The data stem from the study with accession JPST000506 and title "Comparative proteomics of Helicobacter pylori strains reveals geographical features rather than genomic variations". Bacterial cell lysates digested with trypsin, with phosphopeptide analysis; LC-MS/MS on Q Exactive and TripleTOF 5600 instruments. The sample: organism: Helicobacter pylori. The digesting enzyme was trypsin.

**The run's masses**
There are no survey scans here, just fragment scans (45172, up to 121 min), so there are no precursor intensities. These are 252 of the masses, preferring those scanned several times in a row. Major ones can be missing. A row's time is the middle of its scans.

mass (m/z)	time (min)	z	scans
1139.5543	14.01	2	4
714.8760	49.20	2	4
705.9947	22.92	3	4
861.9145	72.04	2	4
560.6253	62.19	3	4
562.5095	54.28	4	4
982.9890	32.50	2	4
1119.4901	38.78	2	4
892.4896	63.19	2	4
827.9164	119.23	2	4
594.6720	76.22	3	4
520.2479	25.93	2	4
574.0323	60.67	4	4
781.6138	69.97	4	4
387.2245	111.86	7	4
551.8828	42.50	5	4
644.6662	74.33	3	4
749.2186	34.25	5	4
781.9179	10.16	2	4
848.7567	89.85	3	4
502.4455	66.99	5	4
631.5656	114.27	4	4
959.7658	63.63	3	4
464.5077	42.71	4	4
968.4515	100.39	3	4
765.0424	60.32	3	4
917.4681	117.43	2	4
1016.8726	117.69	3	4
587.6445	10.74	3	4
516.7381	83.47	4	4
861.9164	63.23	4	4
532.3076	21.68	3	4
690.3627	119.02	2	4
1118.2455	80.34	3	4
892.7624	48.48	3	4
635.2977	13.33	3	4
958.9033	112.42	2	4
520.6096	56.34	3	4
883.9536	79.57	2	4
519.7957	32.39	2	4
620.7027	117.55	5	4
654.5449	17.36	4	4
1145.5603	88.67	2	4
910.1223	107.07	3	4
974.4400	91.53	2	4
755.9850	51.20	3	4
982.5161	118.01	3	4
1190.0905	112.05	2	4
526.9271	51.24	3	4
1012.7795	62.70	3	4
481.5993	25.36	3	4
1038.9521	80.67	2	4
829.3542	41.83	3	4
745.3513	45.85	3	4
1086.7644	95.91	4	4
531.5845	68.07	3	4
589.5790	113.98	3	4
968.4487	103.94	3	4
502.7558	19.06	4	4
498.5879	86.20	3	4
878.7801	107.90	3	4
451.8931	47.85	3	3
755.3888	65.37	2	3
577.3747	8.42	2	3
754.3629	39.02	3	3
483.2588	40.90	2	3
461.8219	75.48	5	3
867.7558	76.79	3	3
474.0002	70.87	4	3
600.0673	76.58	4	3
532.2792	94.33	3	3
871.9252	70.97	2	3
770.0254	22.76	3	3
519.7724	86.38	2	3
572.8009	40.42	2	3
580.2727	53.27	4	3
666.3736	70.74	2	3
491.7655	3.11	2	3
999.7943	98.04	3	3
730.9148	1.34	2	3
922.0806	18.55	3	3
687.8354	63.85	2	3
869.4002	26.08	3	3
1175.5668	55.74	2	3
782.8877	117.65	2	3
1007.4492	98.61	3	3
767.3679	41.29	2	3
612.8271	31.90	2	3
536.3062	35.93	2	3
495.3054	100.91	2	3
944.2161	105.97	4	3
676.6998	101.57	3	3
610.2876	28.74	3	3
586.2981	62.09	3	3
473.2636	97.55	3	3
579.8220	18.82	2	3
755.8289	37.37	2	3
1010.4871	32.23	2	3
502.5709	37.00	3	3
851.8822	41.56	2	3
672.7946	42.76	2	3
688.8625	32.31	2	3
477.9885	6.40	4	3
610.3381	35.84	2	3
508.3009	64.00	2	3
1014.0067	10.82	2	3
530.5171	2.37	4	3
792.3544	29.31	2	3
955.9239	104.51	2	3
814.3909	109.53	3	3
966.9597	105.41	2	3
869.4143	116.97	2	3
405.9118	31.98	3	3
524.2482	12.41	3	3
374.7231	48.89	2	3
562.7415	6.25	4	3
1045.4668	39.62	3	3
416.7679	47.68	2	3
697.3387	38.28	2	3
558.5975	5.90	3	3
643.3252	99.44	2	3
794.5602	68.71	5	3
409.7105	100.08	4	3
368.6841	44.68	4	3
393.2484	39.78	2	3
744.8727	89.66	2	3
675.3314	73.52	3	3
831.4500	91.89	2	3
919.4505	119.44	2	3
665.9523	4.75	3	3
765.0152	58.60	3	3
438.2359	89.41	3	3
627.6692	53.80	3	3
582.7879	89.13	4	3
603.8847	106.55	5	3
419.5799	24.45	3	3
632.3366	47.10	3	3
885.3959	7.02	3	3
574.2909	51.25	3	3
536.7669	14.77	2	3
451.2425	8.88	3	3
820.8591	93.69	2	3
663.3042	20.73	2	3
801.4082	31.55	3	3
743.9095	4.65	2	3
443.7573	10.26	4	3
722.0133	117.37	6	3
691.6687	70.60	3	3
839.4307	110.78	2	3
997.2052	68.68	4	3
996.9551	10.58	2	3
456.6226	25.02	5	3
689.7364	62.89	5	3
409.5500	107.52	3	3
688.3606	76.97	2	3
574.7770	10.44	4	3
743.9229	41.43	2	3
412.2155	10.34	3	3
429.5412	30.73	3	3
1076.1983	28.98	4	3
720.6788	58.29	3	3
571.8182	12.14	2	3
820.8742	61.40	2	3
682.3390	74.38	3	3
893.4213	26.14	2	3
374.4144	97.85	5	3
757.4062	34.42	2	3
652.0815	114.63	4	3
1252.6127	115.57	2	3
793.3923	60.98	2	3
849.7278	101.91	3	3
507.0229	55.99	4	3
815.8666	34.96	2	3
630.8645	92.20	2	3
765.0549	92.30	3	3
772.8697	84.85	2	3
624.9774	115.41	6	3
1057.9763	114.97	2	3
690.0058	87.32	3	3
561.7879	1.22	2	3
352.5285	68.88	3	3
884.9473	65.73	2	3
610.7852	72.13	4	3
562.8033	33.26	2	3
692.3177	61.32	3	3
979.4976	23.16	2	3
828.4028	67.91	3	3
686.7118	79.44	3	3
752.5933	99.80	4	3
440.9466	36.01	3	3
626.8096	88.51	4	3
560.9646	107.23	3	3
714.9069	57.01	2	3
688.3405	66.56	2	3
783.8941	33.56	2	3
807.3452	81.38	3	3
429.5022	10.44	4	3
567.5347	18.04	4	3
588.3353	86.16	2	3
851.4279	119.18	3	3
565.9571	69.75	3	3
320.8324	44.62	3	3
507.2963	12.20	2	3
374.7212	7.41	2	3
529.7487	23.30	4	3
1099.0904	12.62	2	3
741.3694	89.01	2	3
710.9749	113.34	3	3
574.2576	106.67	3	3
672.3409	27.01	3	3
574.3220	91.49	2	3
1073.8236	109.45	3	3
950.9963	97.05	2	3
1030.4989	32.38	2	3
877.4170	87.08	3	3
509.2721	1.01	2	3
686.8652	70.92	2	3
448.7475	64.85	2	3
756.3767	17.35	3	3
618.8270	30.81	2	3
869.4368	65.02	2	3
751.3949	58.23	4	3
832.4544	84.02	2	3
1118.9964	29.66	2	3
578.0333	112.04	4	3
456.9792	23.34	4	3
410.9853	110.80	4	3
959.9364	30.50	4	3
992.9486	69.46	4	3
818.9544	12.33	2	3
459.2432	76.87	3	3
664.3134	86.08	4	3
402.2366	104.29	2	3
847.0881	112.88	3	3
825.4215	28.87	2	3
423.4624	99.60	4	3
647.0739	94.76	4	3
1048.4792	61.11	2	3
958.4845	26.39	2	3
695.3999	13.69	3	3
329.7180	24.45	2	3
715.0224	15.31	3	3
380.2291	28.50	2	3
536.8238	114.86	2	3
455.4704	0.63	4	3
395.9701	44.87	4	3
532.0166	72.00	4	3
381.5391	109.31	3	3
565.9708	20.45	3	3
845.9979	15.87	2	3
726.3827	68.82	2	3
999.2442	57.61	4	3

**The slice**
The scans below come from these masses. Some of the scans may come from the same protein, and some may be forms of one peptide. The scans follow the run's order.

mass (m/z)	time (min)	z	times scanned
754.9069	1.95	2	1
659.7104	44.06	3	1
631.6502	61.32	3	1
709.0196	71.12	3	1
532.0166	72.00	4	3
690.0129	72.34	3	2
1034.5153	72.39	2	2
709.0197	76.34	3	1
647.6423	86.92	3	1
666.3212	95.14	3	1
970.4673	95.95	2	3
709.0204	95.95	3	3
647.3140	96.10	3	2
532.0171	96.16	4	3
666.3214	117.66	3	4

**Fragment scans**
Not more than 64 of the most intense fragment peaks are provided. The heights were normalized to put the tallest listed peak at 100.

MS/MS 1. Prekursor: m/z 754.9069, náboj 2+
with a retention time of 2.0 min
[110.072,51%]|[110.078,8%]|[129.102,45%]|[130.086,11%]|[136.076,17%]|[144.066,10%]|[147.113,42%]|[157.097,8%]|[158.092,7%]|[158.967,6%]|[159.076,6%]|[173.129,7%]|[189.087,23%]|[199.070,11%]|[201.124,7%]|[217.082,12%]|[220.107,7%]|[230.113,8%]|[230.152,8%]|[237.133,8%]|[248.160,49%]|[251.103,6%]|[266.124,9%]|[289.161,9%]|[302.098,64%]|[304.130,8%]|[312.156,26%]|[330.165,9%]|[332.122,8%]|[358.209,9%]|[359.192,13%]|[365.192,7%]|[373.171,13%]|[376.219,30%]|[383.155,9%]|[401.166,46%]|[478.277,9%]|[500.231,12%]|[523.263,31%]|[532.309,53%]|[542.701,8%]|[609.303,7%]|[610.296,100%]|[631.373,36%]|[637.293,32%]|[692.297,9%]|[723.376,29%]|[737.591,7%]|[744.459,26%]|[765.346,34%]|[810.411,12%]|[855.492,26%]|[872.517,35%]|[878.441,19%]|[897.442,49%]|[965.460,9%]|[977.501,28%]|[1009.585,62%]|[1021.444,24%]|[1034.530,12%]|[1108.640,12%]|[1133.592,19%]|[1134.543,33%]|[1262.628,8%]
What it could be:
* DGEVVHQLVGVQTK, probability 99%
Protein: Thioredoxin (trxA, P66928)
Fragment ions:
* 302.098 = b3+
* 1009.585 = y9+
* 532.309 = y5+
* 110.072 = imm(H)
* 248.160 = y2+
* 401.166 = b4+
* 129.102 = y1-H2O+
* 147.113 = y1+
* 631.373 = y6+
* 872.517 = y8+
* 765.346 = b7+
* 637.293 = b6+
* 376.219 = y3+
* 977.501 = b9+
* 855.492 = y8-NH3+
* 744.459 = y7+
* 878.441 = b8+
* 1133.592 = b11+
* 373.171 = a4+
* 359.192 = y3-NH3+
* 1108.640 = y10+
* 1034.530 = b10+
* 500.231 = b5+
* 130.086 = y1-NH3+
* 478.277 = VHQL internal
* 383.155 = b4-H2O+
* 266.124 = HQ internal
* 358.209 = y3-H2O+
* 237.133 = VH internal
* 157.097 = VG internal
* 230.152 = y2-H2O+
* 230.113 = QT internal
* 365.192 = VHQ internal

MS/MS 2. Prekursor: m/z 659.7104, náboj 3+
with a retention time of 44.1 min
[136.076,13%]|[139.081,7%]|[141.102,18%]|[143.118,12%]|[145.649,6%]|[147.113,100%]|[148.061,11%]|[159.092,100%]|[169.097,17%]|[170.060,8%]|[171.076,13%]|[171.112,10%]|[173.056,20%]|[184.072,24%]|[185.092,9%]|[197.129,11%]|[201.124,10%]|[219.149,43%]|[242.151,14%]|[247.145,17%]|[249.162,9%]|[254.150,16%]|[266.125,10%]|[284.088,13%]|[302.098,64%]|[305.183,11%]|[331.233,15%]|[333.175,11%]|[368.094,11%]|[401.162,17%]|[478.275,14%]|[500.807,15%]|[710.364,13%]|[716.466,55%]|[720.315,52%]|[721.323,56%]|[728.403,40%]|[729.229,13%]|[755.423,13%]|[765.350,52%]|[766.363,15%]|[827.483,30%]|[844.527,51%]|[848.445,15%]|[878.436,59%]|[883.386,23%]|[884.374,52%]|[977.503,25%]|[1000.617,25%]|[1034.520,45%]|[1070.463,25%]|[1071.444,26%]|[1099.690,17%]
Against scan 1, the neutral mass is about 468.31 Da heavier. Shared peaks include that scan's b3+, b4+, b7+, b8+, b9+, b10+ and y1+. Moved by the same mass: scan 1's y2+ to 716.466 (y6+ here), y3+ to 844.527 (y7+ here), y5+ to 1000.617 (y9+ here), y6+ to 1099.690 (y10+ here).
What it could be:
* DGEVVHQLVGVQTK(cam)VALK, probability 70%
Protein: Thioredoxin (trxA, P66928), if the peptide is right
Fragment ions:
* 147.113 = y1+
* 302.098 = b3+
* 878.436 = b8+
* 716.466 = y6+
* 765.350 = b7+
* 844.527 = y7+
* 1034.520 = b10+
* 827.483 = y7-NH3+
* 977.503 = b9+
* 1000.617 = y9+
* 173.056 = b2+
* 1099.690 = y10+
* 401.162 = b4+
* 500.807 = y9++
* 331.233 = y3+
* 478.275 = VHQL internal
* 242.151 = QL internal
* 284.088 = b3-H2O+
* 143.118 = VA-CO internal
* 266.125 = HQ internal
* 171.112 = VA internal

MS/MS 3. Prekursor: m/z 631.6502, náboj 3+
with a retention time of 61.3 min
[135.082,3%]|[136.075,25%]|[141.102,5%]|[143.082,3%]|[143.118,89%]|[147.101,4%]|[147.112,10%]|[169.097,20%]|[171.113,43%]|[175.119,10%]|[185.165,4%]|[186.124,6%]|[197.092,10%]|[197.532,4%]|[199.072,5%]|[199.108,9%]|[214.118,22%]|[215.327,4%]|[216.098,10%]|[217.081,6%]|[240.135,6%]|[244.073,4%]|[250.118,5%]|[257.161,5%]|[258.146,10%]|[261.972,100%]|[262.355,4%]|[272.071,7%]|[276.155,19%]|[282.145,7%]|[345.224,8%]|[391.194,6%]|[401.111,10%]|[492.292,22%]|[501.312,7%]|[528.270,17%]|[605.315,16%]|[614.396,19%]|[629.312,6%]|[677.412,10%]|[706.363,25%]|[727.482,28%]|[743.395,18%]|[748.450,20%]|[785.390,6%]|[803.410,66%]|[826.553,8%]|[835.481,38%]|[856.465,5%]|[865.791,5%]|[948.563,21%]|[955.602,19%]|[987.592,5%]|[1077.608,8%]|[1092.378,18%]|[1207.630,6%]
What it could be:
* VNTDEQEELSAK(cam)FGIR, probability 90%
Protein: Thioredoxin (trxA, P66928)
Fragment ions:
* 835.481 = y7+
* 214.118 = b2+
* 492.292 = y4+
* 948.563 = y8+
* 748.450 = y6+
* 175.119 = y1+
* 677.412 = y5+
* 197.092 = b2-NH3+
* 345.224 = y3+
* 1077.608 = y9+
* 186.124 = a2+

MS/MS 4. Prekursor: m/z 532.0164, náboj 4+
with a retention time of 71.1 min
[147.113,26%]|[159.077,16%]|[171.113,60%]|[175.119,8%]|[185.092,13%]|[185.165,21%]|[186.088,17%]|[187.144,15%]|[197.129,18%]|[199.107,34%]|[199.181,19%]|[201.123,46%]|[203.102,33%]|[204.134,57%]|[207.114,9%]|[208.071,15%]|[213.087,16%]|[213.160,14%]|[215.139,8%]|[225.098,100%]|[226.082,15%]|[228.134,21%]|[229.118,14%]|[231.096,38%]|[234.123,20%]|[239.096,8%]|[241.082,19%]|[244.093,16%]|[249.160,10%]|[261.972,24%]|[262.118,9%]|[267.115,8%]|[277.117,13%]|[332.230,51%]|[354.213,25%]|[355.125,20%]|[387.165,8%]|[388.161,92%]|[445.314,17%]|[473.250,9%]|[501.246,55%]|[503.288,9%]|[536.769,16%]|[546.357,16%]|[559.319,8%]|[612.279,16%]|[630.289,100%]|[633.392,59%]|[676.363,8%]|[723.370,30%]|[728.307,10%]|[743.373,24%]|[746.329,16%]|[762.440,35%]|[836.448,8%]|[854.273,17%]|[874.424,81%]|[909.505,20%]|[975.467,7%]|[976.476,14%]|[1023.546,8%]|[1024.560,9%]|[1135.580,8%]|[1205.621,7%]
What it could be:
* SHYIELTEENFESTIK(cam)K, probability 65%
* SHYIELTEENFESTIKK(cam), probability 10%
Protein: Thioredoxin (trxA, P66928), if the peptide is right
Fragment ions (first sequence):
* 630.289 = b5+
* 225.098 = b2+
* 388.161 = b3+
* 633.392 = y5+
* 501.246 = b4+
* 332.230 = y2+
* 231.096 = TE internal
* 762.440 = y6+
* 203.102 = TE-CO internal
* 147.113 = y1+
* 743.373 = b6+
* 909.505 = y7+
* 234.123 = NF-CO internal
* 197.129 = LT-H2O internal
* 445.314 = y3+
* 612.279 = b5-H2O+
* 546.357 = y4+
* 213.087 = TE-H2O internal
* 244.093 = EN internal
* 187.144 = LT-CO internal
* 226.082 = EN-H2O internal
* 277.117 = FE internal
* 262.118 = NF internal
* 473.250 = a4+
* 1023.546 = y8+
* 215.139 = LT internal

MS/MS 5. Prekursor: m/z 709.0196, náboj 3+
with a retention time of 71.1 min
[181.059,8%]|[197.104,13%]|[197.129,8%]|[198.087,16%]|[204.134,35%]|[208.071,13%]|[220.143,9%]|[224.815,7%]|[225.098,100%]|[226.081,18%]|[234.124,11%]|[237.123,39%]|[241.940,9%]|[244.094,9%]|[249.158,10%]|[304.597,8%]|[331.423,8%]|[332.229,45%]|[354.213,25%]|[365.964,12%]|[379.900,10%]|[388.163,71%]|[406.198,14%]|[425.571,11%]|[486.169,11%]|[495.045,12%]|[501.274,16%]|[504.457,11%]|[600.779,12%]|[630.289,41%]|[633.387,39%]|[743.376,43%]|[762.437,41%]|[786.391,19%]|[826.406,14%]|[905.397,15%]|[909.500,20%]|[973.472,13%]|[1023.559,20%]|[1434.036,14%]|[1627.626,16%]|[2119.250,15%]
What it could be:
* SHYIELTEENFESTIKK(cam), probability 65%
* SHYIELTEENFESTIK(cam)K, probability 10%
Protein: Thioredoxin (trxA, P66928), if the peptide is right
Fragment ions (first sequence):
* 225.098 = b2+
* 388.163 = b3+
* 332.229 = y2+
* 743.376 = b6+
* 630.289 = b5+
* 762.437 = y6+
* 633.387 = y5+
* 204.134 = y1+
* 1023.559 = y8+
* 909.500 = y7+
* 226.081 = EN-H2O internal
* 406.198 = YIE internal
* 826.406 = b7-H2O+
* 973.472 = b8+
* 197.104 = a2+
* 244.094 = EN internal

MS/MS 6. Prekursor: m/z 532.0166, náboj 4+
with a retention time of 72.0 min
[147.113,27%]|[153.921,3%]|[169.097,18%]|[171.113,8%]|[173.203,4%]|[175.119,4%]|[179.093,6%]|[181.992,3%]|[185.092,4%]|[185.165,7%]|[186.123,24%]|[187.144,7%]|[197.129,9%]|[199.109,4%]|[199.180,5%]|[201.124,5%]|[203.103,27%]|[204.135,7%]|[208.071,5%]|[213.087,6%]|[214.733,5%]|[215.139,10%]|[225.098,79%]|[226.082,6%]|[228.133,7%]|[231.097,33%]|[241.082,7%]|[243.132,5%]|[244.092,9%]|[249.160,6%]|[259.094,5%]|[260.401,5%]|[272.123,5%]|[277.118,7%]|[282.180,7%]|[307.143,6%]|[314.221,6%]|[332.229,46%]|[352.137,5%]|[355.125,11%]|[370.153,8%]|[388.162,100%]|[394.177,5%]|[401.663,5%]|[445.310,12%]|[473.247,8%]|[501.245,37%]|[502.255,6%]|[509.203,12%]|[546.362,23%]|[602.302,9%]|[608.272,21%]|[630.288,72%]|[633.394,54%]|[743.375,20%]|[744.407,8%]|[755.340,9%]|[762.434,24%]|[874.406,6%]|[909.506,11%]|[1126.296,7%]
What it could be:
* SHYIELTEENFESTIK(cam)K, probability 65%
* SHYIELTEENFESTIKK(cam), probability 10%
Protein: Thioredoxin (trxA, P66928), if the peptide is right
Fragment ions (first sequence):
* 388.162 = b3+
* 225.098 = b2+
* 630.288 = b5+
* 633.394 = y5+
* 332.229 = y2+
* 501.245 = b4+
* 231.097 = TE internal
* 147.113 = y1+
* 203.103 = TE-CO internal
* 762.434 = y6+
* 546.362 = y4+
* 743.375 = b6+
* 445.310 = y3+
* 909.506 = y7+
* 215.139 = LT internal
* 244.092 = EN internal
* 197.129 = LT-H2O internal
* 370.153 = b3-H2O+
* 473.247 = a4+
* 241.082 = EE-H2O internal
* 187.144 = LT-CO internal
* 277.118 = FE internal
* 213.087 = TE-H2O internal
* 226.082 = EN-H2O internal
* 314.221 = y2-H2O+
* 259.094 = EE internal
* 243.132 = IE internal

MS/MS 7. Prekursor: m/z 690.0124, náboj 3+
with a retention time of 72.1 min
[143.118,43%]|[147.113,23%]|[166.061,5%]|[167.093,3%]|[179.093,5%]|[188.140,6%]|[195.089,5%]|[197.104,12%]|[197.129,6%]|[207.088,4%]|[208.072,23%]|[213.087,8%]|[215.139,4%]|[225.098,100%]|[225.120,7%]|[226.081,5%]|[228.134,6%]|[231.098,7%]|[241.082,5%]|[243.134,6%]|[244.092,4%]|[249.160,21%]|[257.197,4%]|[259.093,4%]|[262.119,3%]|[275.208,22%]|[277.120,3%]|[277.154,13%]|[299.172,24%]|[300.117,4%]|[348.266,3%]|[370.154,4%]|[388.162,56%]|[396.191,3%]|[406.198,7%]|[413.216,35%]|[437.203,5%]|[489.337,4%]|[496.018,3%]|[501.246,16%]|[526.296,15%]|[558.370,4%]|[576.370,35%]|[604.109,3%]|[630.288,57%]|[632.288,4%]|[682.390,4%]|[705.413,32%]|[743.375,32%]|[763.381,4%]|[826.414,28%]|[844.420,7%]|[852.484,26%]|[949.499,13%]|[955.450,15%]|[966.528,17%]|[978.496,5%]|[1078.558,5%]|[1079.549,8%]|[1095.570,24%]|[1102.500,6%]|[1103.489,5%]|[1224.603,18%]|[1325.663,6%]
What it could be:
* SHYIELTEENFESTIKK, probability 99%
Protein: Thioredoxin (trxA, P66928)
Fragment ions:
* 225.098 = b2+
* 630.288 = b5+
* 388.162 = b3+
* 576.370 = y5+
* 705.413 = y6+
* 743.375 = b6+
* 826.414 = b7-H2O+
* 852.484 = y7+
* 1095.570 = y9+
* 147.113 = y1+
* 275.208 = y2+
* 249.160 = YI-CO internal
* 1224.603 = y10+
* 966.528 = y8+
* 501.246 = b4+
* 955.450 = b8-H2O+
* 277.154 = YI internal
* 949.499 = y8-NH3+
* 197.104 = a2+
* 213.087 = TE-H2O internal
* 844.420 = b7+
* 406.198 = YIE internal
* 231.098 = TE internal
* 1102.500 = b9+
* 1325.663 = y11+
* 243.134 = IE internal
* 197.129 = LT-H2O internal
* 241.082 = EE-H2O internal
* 226.081 = EN-H2O internal
* 259.093 = EE internal
* 207.088 = b2-H2O+
* 244.092 = EN internal
* 215.139 = LT internal
* 489.337 = y4+
* 257.197 = y2-H2O+
* 370.154 = b3-H2O+
* 262.119 = NF internal
* 277.120 = FE internal

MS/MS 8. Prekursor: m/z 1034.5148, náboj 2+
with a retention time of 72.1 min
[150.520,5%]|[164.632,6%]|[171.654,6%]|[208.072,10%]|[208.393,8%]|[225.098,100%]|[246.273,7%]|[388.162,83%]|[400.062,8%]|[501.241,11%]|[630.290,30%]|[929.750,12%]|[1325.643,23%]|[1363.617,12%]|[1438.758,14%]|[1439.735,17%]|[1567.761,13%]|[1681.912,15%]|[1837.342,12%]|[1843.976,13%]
The same neutral mass as scan 7, in a different charge state and at about the same time. The peaks in common include that scan's b2+, b3+, b4+, b5+ and y11+.
What it could be:
* SHYIELTEENFESTIKK, probability 90%
Protein: Thioredoxin (trxA, P66928)
Fragment ions:
* 225.098 = b2+
* 388.162 = b3+
* 630.290 = b5+
* 1325.643 = y11+
* 1438.758 = y12+
* 1567.761 = y13+
* 1363.617 = b11+
* 501.241 = b4+

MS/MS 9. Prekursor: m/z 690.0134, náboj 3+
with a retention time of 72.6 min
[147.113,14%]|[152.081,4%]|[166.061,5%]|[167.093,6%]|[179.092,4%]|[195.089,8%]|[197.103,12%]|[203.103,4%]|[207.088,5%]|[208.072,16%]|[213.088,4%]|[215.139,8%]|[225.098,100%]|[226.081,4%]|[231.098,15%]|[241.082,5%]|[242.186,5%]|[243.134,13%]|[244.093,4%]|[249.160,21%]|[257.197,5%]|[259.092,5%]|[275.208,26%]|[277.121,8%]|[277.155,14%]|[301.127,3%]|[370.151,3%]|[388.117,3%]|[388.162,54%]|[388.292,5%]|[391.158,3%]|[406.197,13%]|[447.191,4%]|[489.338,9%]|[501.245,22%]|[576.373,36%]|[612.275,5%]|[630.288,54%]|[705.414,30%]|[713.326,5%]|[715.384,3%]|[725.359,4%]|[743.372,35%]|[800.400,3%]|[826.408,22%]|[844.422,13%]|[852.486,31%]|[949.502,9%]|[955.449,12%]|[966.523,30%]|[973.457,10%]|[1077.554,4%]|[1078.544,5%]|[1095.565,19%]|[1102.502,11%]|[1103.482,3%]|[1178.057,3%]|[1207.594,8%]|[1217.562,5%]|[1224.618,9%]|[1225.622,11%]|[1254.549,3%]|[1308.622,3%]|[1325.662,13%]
The same precursor as scan 7. Recurring here: scan 7's y4+, y5+, y6+, y7+, y8+, y9+, y10+ and y11+.
What it could be:
* SHYIELTEENFESTIKK, probability 99%
Protein: Thioredoxin (trxA, P66928)
Fragment ions:
* 225.098 = b2+
* 388.162 = b3+
* 630.288 = b5+
* 576.373 = y5+
* 743.372 = b6+
* 852.486 = y7+
* 705.414 = y6+
* 966.523 = y8+
* 275.208 = y2+
* 501.245 = b4+
* 826.408 = b7-H2O+
* 249.160 = YI-CO internal
* 1095.565 = y9+
* 231.098 = TE internal
* 147.113 = y1+
* 277.155 = YI internal
* 844.422 = b7+
* 243.134 = IE internal
* 406.197 = YIE internal
* 1325.662 = y11+
* 955.449 = b8-H2O+
* 197.103 = a2+
* 1225.622 = y10+ 13C
* 1102.502 = b9+
* 973.457 = b8+
* 949.502 = y8-NH3+
* 1224.618 = y10+
* 489.338 = y4+
* 215.139 = LT internal
* 1207.594 = y10-NH3+
* 1078.544 = y9-NH3+
* 207.088 = b2-H2O+
* 241.082 = EE-H2O internal
* 388.292 = y3+
* 612.275 = b5-H2O+
* 257.197 = y2-H2O+
* 242.186 = IK internal
* 259.092 = EE internal
* 725.359 = b6-H2O+
* 1077.554 = y9-H2O+
* 213.088 = TE-H2O internal
* 244.093 = EN internal
* 226.081 = EN-H2O internal
* 203.103 = TE-CO internal
* 370.151 = b3-H2O+
* 1308.622 = y11-NH3+
* 391.158 = ENF internal
* 301.127 = HY internal

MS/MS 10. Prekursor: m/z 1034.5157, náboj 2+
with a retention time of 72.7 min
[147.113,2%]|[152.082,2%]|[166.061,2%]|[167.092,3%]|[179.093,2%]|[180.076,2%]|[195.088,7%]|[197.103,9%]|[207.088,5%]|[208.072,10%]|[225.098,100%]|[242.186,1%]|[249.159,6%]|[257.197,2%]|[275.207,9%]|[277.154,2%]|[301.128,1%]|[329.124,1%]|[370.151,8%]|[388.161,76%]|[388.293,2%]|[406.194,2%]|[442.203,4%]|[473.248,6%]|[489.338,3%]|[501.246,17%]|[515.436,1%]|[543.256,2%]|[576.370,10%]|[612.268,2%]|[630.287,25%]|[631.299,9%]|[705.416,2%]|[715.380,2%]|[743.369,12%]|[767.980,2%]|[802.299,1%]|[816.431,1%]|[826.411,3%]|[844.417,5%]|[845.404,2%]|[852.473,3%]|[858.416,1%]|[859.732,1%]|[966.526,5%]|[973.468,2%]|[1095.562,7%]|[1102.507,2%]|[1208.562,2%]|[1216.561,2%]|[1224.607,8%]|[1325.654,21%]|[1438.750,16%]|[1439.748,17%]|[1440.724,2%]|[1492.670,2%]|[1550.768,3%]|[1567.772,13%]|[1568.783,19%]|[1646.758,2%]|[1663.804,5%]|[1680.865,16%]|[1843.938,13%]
Same neutral mass as scan 7, at another charge. The peaks in common include scan 7's y4+, y5+, y6+, y7+, y8+, y9+, y10+ and y11+.
What it could be:
* SHYIELTEENFESTIKK, probability 99%
Protein: Thioredoxin (trxA, P66928)
Fragment ions:
* 225.098 = b2+
* 388.161 = b3+
* 630.287 = b5+
* 1325.654 = y11+
* 1568.783 = y13+ 13C
* 501.246 = b4+
* 1439.748 = y12+ 13C
* 1438.750 = y12+
* 1680.865 = y14+
* 1567.772 = y13+
* 1843.938 = y15+
* 743.369 = b6+
* 576.370 = y5+
* 275.207 = y2+
* 197.103 = a2+
* 370.151 = b3-H2O+
* 1224.607 = y10+
* 1095.562 = y9+
* 473.248 = a4+
* 249.159 = YI-CO internal
* 844.417 = b7+
* 207.088 = b2-H2O+
* 966.526 = y8+
* 489.338 = y4+
* 826.411 = b7-H2O+
* 1550.768 = y13-NH3+
* 852.473 = y7+
* 147.113 = y1+
* 705.416 = y6+
* 973.468 = b8+
* 1102.507 = b9+
* 612.268 = b5-H2O+
* 1492.670 = b12+
* 543.256 = HYIE internal
* 1216.561 = b10+
* 715.380 = a6+
* 257.197 = y2-H2O+
* 406.194 = YIE internal
* 277.154 = YI internal
* 388.293 = y3+
* 242.186 = IK internal
* 301.128 = HY internal

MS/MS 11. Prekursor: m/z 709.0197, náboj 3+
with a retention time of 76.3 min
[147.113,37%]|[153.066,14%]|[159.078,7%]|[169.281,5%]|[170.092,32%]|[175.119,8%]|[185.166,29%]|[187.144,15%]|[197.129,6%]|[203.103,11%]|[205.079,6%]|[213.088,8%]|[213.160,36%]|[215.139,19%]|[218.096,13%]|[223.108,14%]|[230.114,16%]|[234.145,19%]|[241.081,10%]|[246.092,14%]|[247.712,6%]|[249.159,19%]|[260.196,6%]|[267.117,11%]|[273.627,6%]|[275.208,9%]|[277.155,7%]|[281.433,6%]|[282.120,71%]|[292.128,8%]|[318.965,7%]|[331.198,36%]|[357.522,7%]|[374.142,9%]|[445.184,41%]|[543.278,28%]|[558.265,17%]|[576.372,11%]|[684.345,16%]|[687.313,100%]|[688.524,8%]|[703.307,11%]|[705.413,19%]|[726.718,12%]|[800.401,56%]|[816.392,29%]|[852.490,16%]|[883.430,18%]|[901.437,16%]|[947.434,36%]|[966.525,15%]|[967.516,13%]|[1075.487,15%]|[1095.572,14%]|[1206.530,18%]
Compared with scan 9, the neutral mass is about 57.02 Da heavier. The peaks in common include scan 9's y1+, y2+, y5+, y6+, y7+, y8+ and y9+. Shifted by that mass: that scan's b2+ to 282.120, b3+ to 445.184, b4+ to 558.265, b5+ to 687.313, b6+ to 800.401.
What it could be:
* (cam)-SHYIELTEENFESTIKK, probability 55%
* SH(cam)YIELTEENFESTIKK, probability 15%
Protein: Thioredoxin (trxA, P66928), if the peptide is right
Fragment ions (first sequence):
* 687.313 = b5+
* 282.120 = b2+
* 800.401 = b6+
* 445.184 = b3+
* 147.113 = y1+
* 705.413 = y6+
* 249.159 = YI-CO internal
* 215.139 = LT internal
* 883.430 = b7-H2O+
* 558.265 = b4+
* 852.490 = y7+
* 901.437 = b7+
* 187.144 = LT-CO internal
* 966.525 = y8+
* 1095.572 = y9+
* 576.372 = y5+
* 275.208 = y2+
* 277.155 = YI internal
* 197.129 = LT-H2O internal

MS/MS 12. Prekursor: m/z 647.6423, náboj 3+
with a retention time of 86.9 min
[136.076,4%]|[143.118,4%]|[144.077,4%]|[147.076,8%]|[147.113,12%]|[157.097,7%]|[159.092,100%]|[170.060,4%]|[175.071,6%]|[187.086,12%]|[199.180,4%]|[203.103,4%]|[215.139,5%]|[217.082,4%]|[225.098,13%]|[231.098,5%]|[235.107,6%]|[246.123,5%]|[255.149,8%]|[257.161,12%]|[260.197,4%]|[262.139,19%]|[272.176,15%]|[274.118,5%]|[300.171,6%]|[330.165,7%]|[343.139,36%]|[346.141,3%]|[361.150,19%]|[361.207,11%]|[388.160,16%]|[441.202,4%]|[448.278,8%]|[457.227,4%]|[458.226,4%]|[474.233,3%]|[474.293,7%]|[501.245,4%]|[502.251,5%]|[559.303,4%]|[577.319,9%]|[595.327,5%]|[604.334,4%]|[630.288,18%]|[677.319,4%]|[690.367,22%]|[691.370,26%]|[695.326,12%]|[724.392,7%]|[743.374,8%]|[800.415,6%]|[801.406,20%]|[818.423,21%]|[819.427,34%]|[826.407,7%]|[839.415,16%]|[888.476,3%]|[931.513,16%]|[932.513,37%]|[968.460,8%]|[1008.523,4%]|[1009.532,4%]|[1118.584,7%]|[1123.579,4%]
Compared with scan 8, this peptide measures about 127.11 Da lighter. Shared peaks include that scan's b2+, b3+, b4+ and b5+.
What it could be:
* SHYIELTEEN(deam)FESTIK, probability 99%
Protein: Thioredoxin (trxA, P66928)
Fragment ions:
* 630.288 = b5+
* 839.415 = y7+
* 388.160 = b3+
* 225.098 = b2+
* 147.113 = y1+
* 577.319 = y5+
* 743.374 = b6+
* 448.278 = y4+
* 968.460 = y8+
* 826.407 = b7-H2O+
* 724.392 = y6+
* 501.245 = b4+
* 136.076 = imm(Y)
* 260.197 = y2+

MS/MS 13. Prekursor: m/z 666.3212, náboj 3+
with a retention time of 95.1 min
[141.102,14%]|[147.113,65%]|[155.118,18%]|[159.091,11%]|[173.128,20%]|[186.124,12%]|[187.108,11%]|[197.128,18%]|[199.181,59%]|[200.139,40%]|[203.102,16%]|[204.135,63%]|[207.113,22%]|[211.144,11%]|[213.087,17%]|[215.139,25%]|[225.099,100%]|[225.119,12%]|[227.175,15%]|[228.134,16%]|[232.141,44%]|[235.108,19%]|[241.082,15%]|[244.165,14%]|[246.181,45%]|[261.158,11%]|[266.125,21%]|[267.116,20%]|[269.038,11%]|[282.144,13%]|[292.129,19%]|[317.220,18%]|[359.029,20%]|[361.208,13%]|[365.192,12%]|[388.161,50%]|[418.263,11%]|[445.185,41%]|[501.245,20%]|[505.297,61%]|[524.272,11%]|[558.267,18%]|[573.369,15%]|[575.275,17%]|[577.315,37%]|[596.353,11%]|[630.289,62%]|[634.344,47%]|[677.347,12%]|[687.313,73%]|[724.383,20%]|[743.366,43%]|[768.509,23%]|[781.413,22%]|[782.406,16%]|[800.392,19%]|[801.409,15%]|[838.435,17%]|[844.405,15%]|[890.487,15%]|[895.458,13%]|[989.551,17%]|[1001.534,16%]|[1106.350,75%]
What it could be: not identified

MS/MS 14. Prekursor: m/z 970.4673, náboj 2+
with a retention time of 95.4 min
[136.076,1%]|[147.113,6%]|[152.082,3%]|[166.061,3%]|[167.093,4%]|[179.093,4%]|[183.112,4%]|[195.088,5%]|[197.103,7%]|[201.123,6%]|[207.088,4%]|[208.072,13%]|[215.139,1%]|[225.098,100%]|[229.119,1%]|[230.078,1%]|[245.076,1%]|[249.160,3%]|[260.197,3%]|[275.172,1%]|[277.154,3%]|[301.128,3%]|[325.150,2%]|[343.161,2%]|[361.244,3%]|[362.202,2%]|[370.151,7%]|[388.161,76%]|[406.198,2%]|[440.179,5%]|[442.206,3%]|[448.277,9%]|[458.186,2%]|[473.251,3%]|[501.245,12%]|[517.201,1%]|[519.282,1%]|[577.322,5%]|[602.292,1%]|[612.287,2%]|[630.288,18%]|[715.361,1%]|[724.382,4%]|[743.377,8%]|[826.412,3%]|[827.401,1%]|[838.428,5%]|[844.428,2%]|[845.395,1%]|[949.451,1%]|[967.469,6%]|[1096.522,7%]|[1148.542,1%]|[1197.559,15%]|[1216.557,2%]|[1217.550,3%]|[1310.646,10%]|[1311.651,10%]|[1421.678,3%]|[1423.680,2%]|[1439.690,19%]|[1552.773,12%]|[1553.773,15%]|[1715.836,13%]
Against scan 12, the neutral mass is about 0.99 Da lighter. Recurring here: that scan's b4+, b5+, b6+, y1+, y2+, y4+, y5+ and y6+. Moved by the same mass: scan 12's y7+ to 838.428, y8+ to 967.469.
What it could be:
* SHYIELTEENFESTIK, probability 99%
Protein: Thioredoxin (trxA, P66928)
Fragment ions:
* 225.098 = b2+
* 388.161 = b3+
* 1439.690 = y12+
* 630.288 = b5+
* 1197.559 = y10+
* 1553.773 = y13+ 13C
* 1715.836 = y14+
* 501.245 = b4+
* 1552.773 = y13+
* 1311.651 = y11+ 13C
* 1310.646 = y11+
* 448.277 = y4+
* 743.377 = b6+
* 370.151 = b3-H2O+
* 1096.522 = y9+
* 197.103 = a2+
* 967.469 = y8+
* 147.113 = y1+
* 838.428 = y7+
* 577.322 = y5+
* 207.088 = b2-H2O+
* 724.382 = y6+
* 361.244 = y3+
* 260.197 = y2+
* 473.251 = a4+
* 1421.678 = y12-H2O+
* 301.128 = HY internal
* 277.154 = YI internal
* 249.160 = YI-CO internal
* 1217.550 = b10+ 13C
* 826.412 = b7-H2O+
* 406.198 = YIE internal
* 1216.557 = b10+
* 602.292 = a5+
* 136.076 = imm(Y)
* 215.139 = LT internal
* 519.282 = YIEL internal

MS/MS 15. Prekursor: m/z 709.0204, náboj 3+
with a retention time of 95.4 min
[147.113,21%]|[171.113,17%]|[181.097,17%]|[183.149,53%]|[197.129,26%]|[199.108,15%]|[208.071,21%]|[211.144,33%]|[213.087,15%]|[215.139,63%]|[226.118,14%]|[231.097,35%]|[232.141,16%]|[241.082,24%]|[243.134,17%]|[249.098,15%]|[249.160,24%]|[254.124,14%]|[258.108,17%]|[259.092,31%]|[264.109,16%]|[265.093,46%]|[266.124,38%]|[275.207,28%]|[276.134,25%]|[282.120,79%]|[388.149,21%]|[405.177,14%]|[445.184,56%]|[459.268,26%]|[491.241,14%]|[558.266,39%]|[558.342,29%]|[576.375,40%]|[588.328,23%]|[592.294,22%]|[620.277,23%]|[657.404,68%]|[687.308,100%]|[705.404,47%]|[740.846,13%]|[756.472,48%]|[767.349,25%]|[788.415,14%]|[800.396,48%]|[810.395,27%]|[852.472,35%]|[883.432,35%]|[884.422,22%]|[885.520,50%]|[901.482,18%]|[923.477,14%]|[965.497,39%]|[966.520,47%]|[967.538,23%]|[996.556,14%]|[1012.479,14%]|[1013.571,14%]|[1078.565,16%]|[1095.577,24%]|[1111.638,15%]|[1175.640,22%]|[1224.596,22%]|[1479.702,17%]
Compared with scan 9, this peptide measures about 57.02 Da heavier. The peaks in common include scan 9's y1+, y2+, y5+, y6+, y7+, y8+, y9+ and y10+. Shifted by that mass: that scan's b2+ to 282.120, b3+ to 445.184, b4+ to 558.266, b5+ to 687.308, b6+ to 800.396.
What it could be:
* (cam)-SHYIELTEENFESTIKK, probability 65%
* SH(cam)YIELTEENFESTIKK, probability 10%
Protein: Thioredoxin (trxA, P66928), if the peptide is right
Fragment ions (first sequence):
* 687.308 = b5+
* 282.120 = b2+
* 445.184 = b3+
* 800.396 = b6+
* 705.404 = y6+
* 966.520 = y8+
* 576.375 = y5+
* 558.266 = b4+
* 883.432 = b7-H2O+
* 852.472 = y7+
* 275.207 = y2+
* 1095.577 = y9+
* 1224.596 = y10+
* 147.113 = y1+
* 264.109 = b2-H2O+
* 254.124 = a2+
* 1012.479 = b8-H2O+

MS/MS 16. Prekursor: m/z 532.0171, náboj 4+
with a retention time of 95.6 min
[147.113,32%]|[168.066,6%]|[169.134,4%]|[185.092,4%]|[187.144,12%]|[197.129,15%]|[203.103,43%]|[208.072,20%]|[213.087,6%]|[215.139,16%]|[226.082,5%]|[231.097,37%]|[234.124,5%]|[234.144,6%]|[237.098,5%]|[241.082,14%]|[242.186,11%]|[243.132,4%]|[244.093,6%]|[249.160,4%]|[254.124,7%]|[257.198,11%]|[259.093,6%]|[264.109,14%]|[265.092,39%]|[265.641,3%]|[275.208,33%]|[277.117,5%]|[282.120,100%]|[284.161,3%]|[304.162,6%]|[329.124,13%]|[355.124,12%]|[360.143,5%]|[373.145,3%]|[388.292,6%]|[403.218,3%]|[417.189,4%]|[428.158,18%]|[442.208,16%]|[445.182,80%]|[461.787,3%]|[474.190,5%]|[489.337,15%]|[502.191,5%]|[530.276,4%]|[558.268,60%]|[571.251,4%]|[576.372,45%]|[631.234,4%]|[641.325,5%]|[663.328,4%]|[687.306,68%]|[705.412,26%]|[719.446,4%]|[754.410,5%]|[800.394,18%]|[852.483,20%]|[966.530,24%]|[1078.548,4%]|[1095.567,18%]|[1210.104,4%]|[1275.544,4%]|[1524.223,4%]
Against scan 9, this peptide measures about 57.02 Da heavier. The peaks in common include that scan's y2+, y3+, y4+, y5+, y6+, y7+, y8+ and y9+. Moved by the same mass: that scan's b2+ to 282.120, b3+ to 445.182, b4+ to 558.268, b5+ to 687.306, b6+ to 800.394.
What it could be:
* (cam)-SHYIELTEENFESTIKK, probability 65%
* SH(cam)YIELTEENFESTIKK, probability 5%
Protein: Thioredoxin (trxA, P66928), if the peptide is right
Fragment ions (first sequence):
* 282.120 = b2+
* 445.182 = b3+
* 687.306 = b5+
* 558.268 = b4+
* 576.372 = y5+
* 203.103 = TE-CO internal
* 231.097 = TE internal
* 275.208 = y2+
* 147.113 = y1+
* 705.412 = y6+
* 966.530 = y8+
* 852.483 = y7+
* 1095.567 = y9+
* 800.394 = b6+
* 215.139 = LT internal
* 197.129 = LT-H2O internal
* 489.337 = y4+
* 241.082 = EE-H2O internal
* 264.109 = b2-H2O+
* 187.144 = LT-CO internal
* 242.186 = IK internal
* 257.198 = y2-H2O+
* 254.124 = a2+
* 388.292 = y3+
* 259.093 = EE internal
* 213.087 = TE-H2O internal
* 244.093 = EN internal
* 360.143 = TEE internal
* 226.082 = EN-H2O internal
* 277.117 = FE internal
* 1078.548 = y9-NH3+
* 663.328 = y11++
* 530.276 = a4+
* 243.132 = IE internal
* 417.189 = a3+

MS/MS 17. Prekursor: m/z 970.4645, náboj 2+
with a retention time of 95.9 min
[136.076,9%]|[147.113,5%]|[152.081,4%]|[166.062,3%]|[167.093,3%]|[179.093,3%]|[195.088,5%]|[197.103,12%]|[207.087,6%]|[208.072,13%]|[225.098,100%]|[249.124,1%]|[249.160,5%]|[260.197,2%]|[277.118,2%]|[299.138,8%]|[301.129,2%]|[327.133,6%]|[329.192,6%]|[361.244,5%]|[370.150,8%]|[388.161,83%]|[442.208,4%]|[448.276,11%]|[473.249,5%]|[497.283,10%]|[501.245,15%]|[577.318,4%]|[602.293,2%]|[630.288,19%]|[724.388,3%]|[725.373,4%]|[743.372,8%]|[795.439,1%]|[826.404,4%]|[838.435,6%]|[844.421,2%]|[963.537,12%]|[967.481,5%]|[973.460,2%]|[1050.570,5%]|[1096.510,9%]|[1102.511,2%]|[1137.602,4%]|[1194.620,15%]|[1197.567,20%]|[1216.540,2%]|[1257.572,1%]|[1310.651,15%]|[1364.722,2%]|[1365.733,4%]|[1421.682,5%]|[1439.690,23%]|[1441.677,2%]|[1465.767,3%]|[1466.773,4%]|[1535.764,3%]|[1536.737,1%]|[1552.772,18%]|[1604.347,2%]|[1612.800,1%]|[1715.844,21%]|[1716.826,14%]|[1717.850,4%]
The same precursor as scan 14. Shared peaks include that scan's y7+, y8+, y9+, y10+, y11+, y12+, y13+ and y14+.
What it could be:
* SHYIELTEENFESTIK, probability 99%
Protein: Thioredoxin (trxA, P66928)
Fragment ions:
* 225.098 = b2+
* 388.161 = b3+
* 1439.690 = y12+
* 1715.844 = y14+
* 1197.567 = y10+
* 630.288 = b5+
* 1552.772 = y13+
* 501.245 = b4+
* 1310.651 = y11+
* 197.103 = a2+
* 448.276 = y4+
* 1096.510 = y9+
* 136.076 = imm(Y)
* 743.372 = b6+
* 370.150 = b3-H2O+
* 838.435 = y7+
* 207.087 = b2-H2O+
* 967.481 = y8+
* 1421.682 = y12-H2O+
* 147.113 = y1+
* 361.244 = y3+
* 473.249 = a4+
* 826.404 = b7-H2O+
* 577.318 = y5+
* 724.388 = y6+
* 301.129 = HY internal
* 277.118 = FE internal
* 1216.540 = b10+
* 602.293 = a5+
* 973.460 = b8+
* 260.197 = y2+
* 1102.511 = b9+
* 844.421 = b7+
* 249.124 = FE-CO internal

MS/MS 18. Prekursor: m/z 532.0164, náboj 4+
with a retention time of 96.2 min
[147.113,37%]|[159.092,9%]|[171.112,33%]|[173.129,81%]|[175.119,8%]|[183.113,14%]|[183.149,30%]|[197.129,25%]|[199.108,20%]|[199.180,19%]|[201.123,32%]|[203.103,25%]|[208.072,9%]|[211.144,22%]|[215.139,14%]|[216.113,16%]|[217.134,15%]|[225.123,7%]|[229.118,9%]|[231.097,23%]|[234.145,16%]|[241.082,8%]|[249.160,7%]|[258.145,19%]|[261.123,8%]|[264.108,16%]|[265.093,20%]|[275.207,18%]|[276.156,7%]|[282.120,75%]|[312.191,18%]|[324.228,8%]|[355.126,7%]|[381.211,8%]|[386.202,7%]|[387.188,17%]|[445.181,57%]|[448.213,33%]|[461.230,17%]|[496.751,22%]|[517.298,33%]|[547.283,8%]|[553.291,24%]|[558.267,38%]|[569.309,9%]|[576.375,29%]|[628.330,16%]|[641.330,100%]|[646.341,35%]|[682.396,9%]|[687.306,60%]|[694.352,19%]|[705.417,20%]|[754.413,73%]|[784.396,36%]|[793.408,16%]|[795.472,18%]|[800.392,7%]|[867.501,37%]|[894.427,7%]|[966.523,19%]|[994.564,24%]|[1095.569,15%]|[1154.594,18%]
Relative to scan 9, this peptide measures about 57.02 Da heavier. Shared peaks include scan 9's y1+, y2+, y5+, y6+, y8+ and y9+. Moved by the same mass: scan 9's b2+ to 282.120, b3+ to 445.181, b4+ to 558.267, b5+ to 687.306, b6+ to 800.392.
What it could be:
* (cam)-SHYIELTEENFESTIKK, probability 60%
* SH(cam)YIELTEENFESTIKK, probability 15%
Protein: Thioredoxin (trxA, P66928), if the peptide is right
Fragment ions (first sequence):
* 282.120 = b2+
* 687.306 = b5+
* 445.181 = b3+
* 558.267 = b4+
* 147.113 = y1+
* 784.396 = y13++
* 576.375 = y5+
* 705.417 = y6+
* 966.523 = y8+
* 275.207 = y2+
* 264.108 = b2-H2O+
* 1095.569 = y9+
* 800.392 = b6+

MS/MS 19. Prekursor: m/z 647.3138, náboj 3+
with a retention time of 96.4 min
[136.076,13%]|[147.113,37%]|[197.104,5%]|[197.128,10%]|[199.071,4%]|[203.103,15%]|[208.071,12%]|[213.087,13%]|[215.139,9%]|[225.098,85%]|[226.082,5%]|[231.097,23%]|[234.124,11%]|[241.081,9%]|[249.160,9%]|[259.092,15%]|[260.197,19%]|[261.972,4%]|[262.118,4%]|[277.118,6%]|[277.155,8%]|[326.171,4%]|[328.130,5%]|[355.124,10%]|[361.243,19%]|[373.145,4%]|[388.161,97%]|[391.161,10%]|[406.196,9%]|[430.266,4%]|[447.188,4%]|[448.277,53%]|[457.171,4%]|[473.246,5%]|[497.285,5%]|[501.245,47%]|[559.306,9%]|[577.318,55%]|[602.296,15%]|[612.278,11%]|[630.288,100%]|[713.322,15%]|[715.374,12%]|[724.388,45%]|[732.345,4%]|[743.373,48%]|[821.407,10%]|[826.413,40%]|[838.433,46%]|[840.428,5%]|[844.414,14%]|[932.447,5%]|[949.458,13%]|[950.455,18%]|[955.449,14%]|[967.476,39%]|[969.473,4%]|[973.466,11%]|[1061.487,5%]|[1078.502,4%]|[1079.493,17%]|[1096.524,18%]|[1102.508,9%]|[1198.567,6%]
The same neutral mass as scan 14, at another charge. Shared peaks include scan 14's y2+, y3+, y4+, y5+, y6+, y7+, y8+ and y9+.
What it could be:
* SHYIELTEENFESTIK, probability 99%
Protein: Thioredoxin (trxA, P66928)
Fragment ions:
* 630.288 = b5+
* 388.161 = b3+
* 225.098 = b2+
* 577.318 = y5+
* 448.277 = y4+
* 743.373 = b6+
* 501.245 = b4+
* 838.433 = y7+
* 724.388 = y6+
* 826.413 = b7-H2O+
* 967.476 = y8+
* 147.113 = y1+
* 231.097 = TE internal
* 361.243 = y3+
* 260.197 = y2+
* 950.455 = y8-NH3+
* 1096.524 = y9+
* 1079.493 = y9-NH3+
* 602.296 = a5+
* 203.103 = TE-CO internal
* 259.092 = EE internal
* 955.449 = b8-H2O+
* 844.414 = b7+
* 136.076 = imm(Y)
* 949.458 = y8-H2O+
* 213.087 = TE-H2O internal
* 715.374 = a6+
* 973.466 = b8+
* 612.278 = b5-H2O+
* 234.124 = NF-CO internal
* 197.128 = LT-H2O internal
* 391.161 = ENF internal
* 821.407 = y7-NH3+
* 559.306 = y5-H2O+
* 241.081 = EE-H2O internal
* 215.139 = LT internal
* 406.196 = YIE internal
* 249.160 = YI-CO internal
* 1102.508 = b9+
* 277.155 = YI internal
* 277.118 = FE internal
* 197.104 = a2+
* 1078.502 = y9-H2O+
* 262.118 = NF internal
* 430.266 = y4-H2O+

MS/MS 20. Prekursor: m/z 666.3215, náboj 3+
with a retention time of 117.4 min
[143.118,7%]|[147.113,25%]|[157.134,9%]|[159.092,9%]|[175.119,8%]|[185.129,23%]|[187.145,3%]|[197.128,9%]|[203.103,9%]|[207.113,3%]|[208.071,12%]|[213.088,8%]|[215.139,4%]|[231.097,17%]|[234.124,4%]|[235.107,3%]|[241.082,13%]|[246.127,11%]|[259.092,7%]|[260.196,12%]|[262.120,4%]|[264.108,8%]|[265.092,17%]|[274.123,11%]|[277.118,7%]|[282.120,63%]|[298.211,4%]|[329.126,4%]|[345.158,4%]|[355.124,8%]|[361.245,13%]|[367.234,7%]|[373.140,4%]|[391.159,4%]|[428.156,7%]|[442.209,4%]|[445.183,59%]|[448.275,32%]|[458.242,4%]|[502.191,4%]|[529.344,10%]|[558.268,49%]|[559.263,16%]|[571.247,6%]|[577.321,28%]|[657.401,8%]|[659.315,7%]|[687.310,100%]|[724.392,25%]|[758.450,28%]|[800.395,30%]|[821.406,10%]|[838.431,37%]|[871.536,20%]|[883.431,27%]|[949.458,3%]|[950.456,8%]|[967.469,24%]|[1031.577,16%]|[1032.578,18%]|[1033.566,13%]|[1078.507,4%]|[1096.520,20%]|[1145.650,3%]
Against scan 14, the neutral mass is about 57.02 Da heavier. Recurring here: scan 14's y2+, y3+, y4+, y5+, y6+, y7+, y8+ and y9+. Moved by the same mass: scan 14's b2+ to 282.120, b3+ to 445.183, b4+ to 558.268, b5+ to 687.310, b6+ to 800.395.
What it could be:
* (cam)-SHYIELTEENFESTIK, probability 70%
* SH(cam)YIELTEENFESTIK, probability 5%
Protein: Thioredoxin (trxA, P66928), if the peptide is right
Fragment ions (first sequence):
* 687.310 = b5+
* 282.120 = b2+
* 445.183 = b3+
* 558.268 = b4+
* 838.431 = y7+
* 448.275 = y4+
* 800.395 = b6+
* 577.321 = y5+
* 883.431 = b7-H2O+
* 724.392 = y6+
* 147.113 = y1+
* 967.469 = y8+
* 1096.520 = y9+
* 231.097 = TE internal
* 361.245 = y3+
* 241.082 = EE-H2O internal
* 260.196 = y2+
* 821.406 = y7-NH3+
* 203.103 = TE-CO internal
* 197.128 = LT-H2O internal
* 213.088 = TE-H2O internal
* 264.108 = b2-H2O+
* 259.092 = EE internal
* 277.118 = FE internal
* 659.315 = a5+
* 215.139 = LT internal
* 1078.507 = y9-H2O+
* 234.124 = NF-CO internal
* 391.159 = ENF internal
* 262.120 = NF internal
* 949.458 = y8-H2O+
* 187.145 = LT-CO internal

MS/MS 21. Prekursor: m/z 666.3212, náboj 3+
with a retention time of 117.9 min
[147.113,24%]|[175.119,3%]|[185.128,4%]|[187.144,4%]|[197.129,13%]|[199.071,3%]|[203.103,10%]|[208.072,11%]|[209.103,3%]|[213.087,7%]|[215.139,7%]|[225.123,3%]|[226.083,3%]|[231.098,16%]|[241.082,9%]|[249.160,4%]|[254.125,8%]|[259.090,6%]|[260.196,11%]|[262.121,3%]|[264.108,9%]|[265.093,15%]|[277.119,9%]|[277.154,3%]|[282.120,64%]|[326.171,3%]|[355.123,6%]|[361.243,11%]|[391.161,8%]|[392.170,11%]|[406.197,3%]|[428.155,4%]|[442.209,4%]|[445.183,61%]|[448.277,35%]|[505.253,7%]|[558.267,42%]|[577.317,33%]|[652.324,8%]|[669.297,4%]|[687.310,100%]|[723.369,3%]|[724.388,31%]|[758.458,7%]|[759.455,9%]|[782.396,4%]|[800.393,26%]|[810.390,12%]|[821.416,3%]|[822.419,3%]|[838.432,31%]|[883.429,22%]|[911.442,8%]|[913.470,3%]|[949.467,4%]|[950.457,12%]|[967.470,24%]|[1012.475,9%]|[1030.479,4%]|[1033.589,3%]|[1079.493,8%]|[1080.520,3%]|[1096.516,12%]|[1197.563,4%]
Compared with scan 14, this peptide measures about 57.02 Da heavier. Shared peaks include scan 14's y3+, y4+, y5+, y6+, y7+, y8+, y9+ and y10+. Moved by the same mass: scan 14's b2+ to 282.120, b3+ to 445.183, b4+ to 558.267, b5+ to 687.310, b6+ to 800.393.
What it could be:
* (cam)-SHYIELTEENFESTIK, probability 60%
* SH(cam)YIELTEENFESTIK, probability 15%
Protein: Thioredoxin (trxA, P66928), if the peptide is right
Fragment ions (first sequence):
* 687.310 = b5+
* 282.120 = b2+
* 445.183 = b3+
* 558.267 = b4+
* 448.277 = y4+
* 577.317 = y5+
* 724.388 = y6+
* 838.432 = y7+
* 800.393 = b6+
* 967.470 = y8+
* 147.113 = y1+
* 883.429 = b7-H2O+
* 231.098 = TE internal
* 197.129 = LT-H2O internal
* 1096.516 = y9+
* 260.196 = y2+
* 361.243 = y3+
* 203.103 = TE-CO internal
* 241.082 = EE-H2O internal
* 1012.475 = b8-H2O+
* 277.119 = FE internal
* 264.108 = b2-H2O+
* 391.161 = ENF internal
* 1079.493 = y9-NH3+
* 254.125 = a2+
* 215.139 = LT internal
* 213.087 = TE-H2O internal
* 259.090 = EE internal
* 187.144 = LT-CO internal
* 1030.479 = b8+
* 249.160 = YI-CO internal
* 669.297 = b5-H2O+
* 1197.563 = y10+
* 949.467 = y8-H2O+
* 406.197 = YIE internal
* 277.154 = YI internal

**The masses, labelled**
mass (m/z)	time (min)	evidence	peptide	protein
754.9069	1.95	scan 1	DGEVVHQLVGVQTK	trxA
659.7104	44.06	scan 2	DGEVVHQLVGVQTK(cam)VALK (uncertain)	trxA, if the peptide is right
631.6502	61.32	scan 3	VNTDEQEELSAK(cam)FGIR	trxA
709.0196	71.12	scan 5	SHYIELTEENFESTIKK(cam) (uncertain)	trxA, if the peptide is right
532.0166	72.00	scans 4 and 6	SHYIELTEENFESTIK(cam)K (uncertain)	trxA, if the peptide is right
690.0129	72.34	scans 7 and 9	SHYIELTEENFESTIKK	trxA
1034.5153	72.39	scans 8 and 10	SHYIELTEENFESTIKK	trxA
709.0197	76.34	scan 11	(cam)-SHYIELTEENFESTIKK (uncertain)	trxA, if the peptide is right
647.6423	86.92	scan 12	SHYIELTEEN(deam)FESTIK	trxA
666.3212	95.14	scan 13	no label	-
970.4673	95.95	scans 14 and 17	SHYIELTEENFESTIK	trxA
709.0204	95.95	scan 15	(cam)-SHYIELTEENFESTIKK (uncertain)	trxA, if the peptide is right
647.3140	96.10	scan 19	SHYIELTEENFESTIK	trxA
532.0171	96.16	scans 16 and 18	(cam)-SHYIELTEENFESTIKK (uncertain)	trxA, if the peptide is right
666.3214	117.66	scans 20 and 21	(cam)-SHYIELTEENFESTIK (uncertain)	trxA, if the peptide is right

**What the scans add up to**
- Scans 1, 3, 7, 8, 9, 10, 12, 14, 17 and 19: 4 peptides of Thioredoxin (trxA, P66928). These scans cover residues 2-18, 56-71 and 81-94 of its 106 residues. Scans 2, 4, 5, 6, 11, 15, 16, 18, 20 and 21 may belong here too.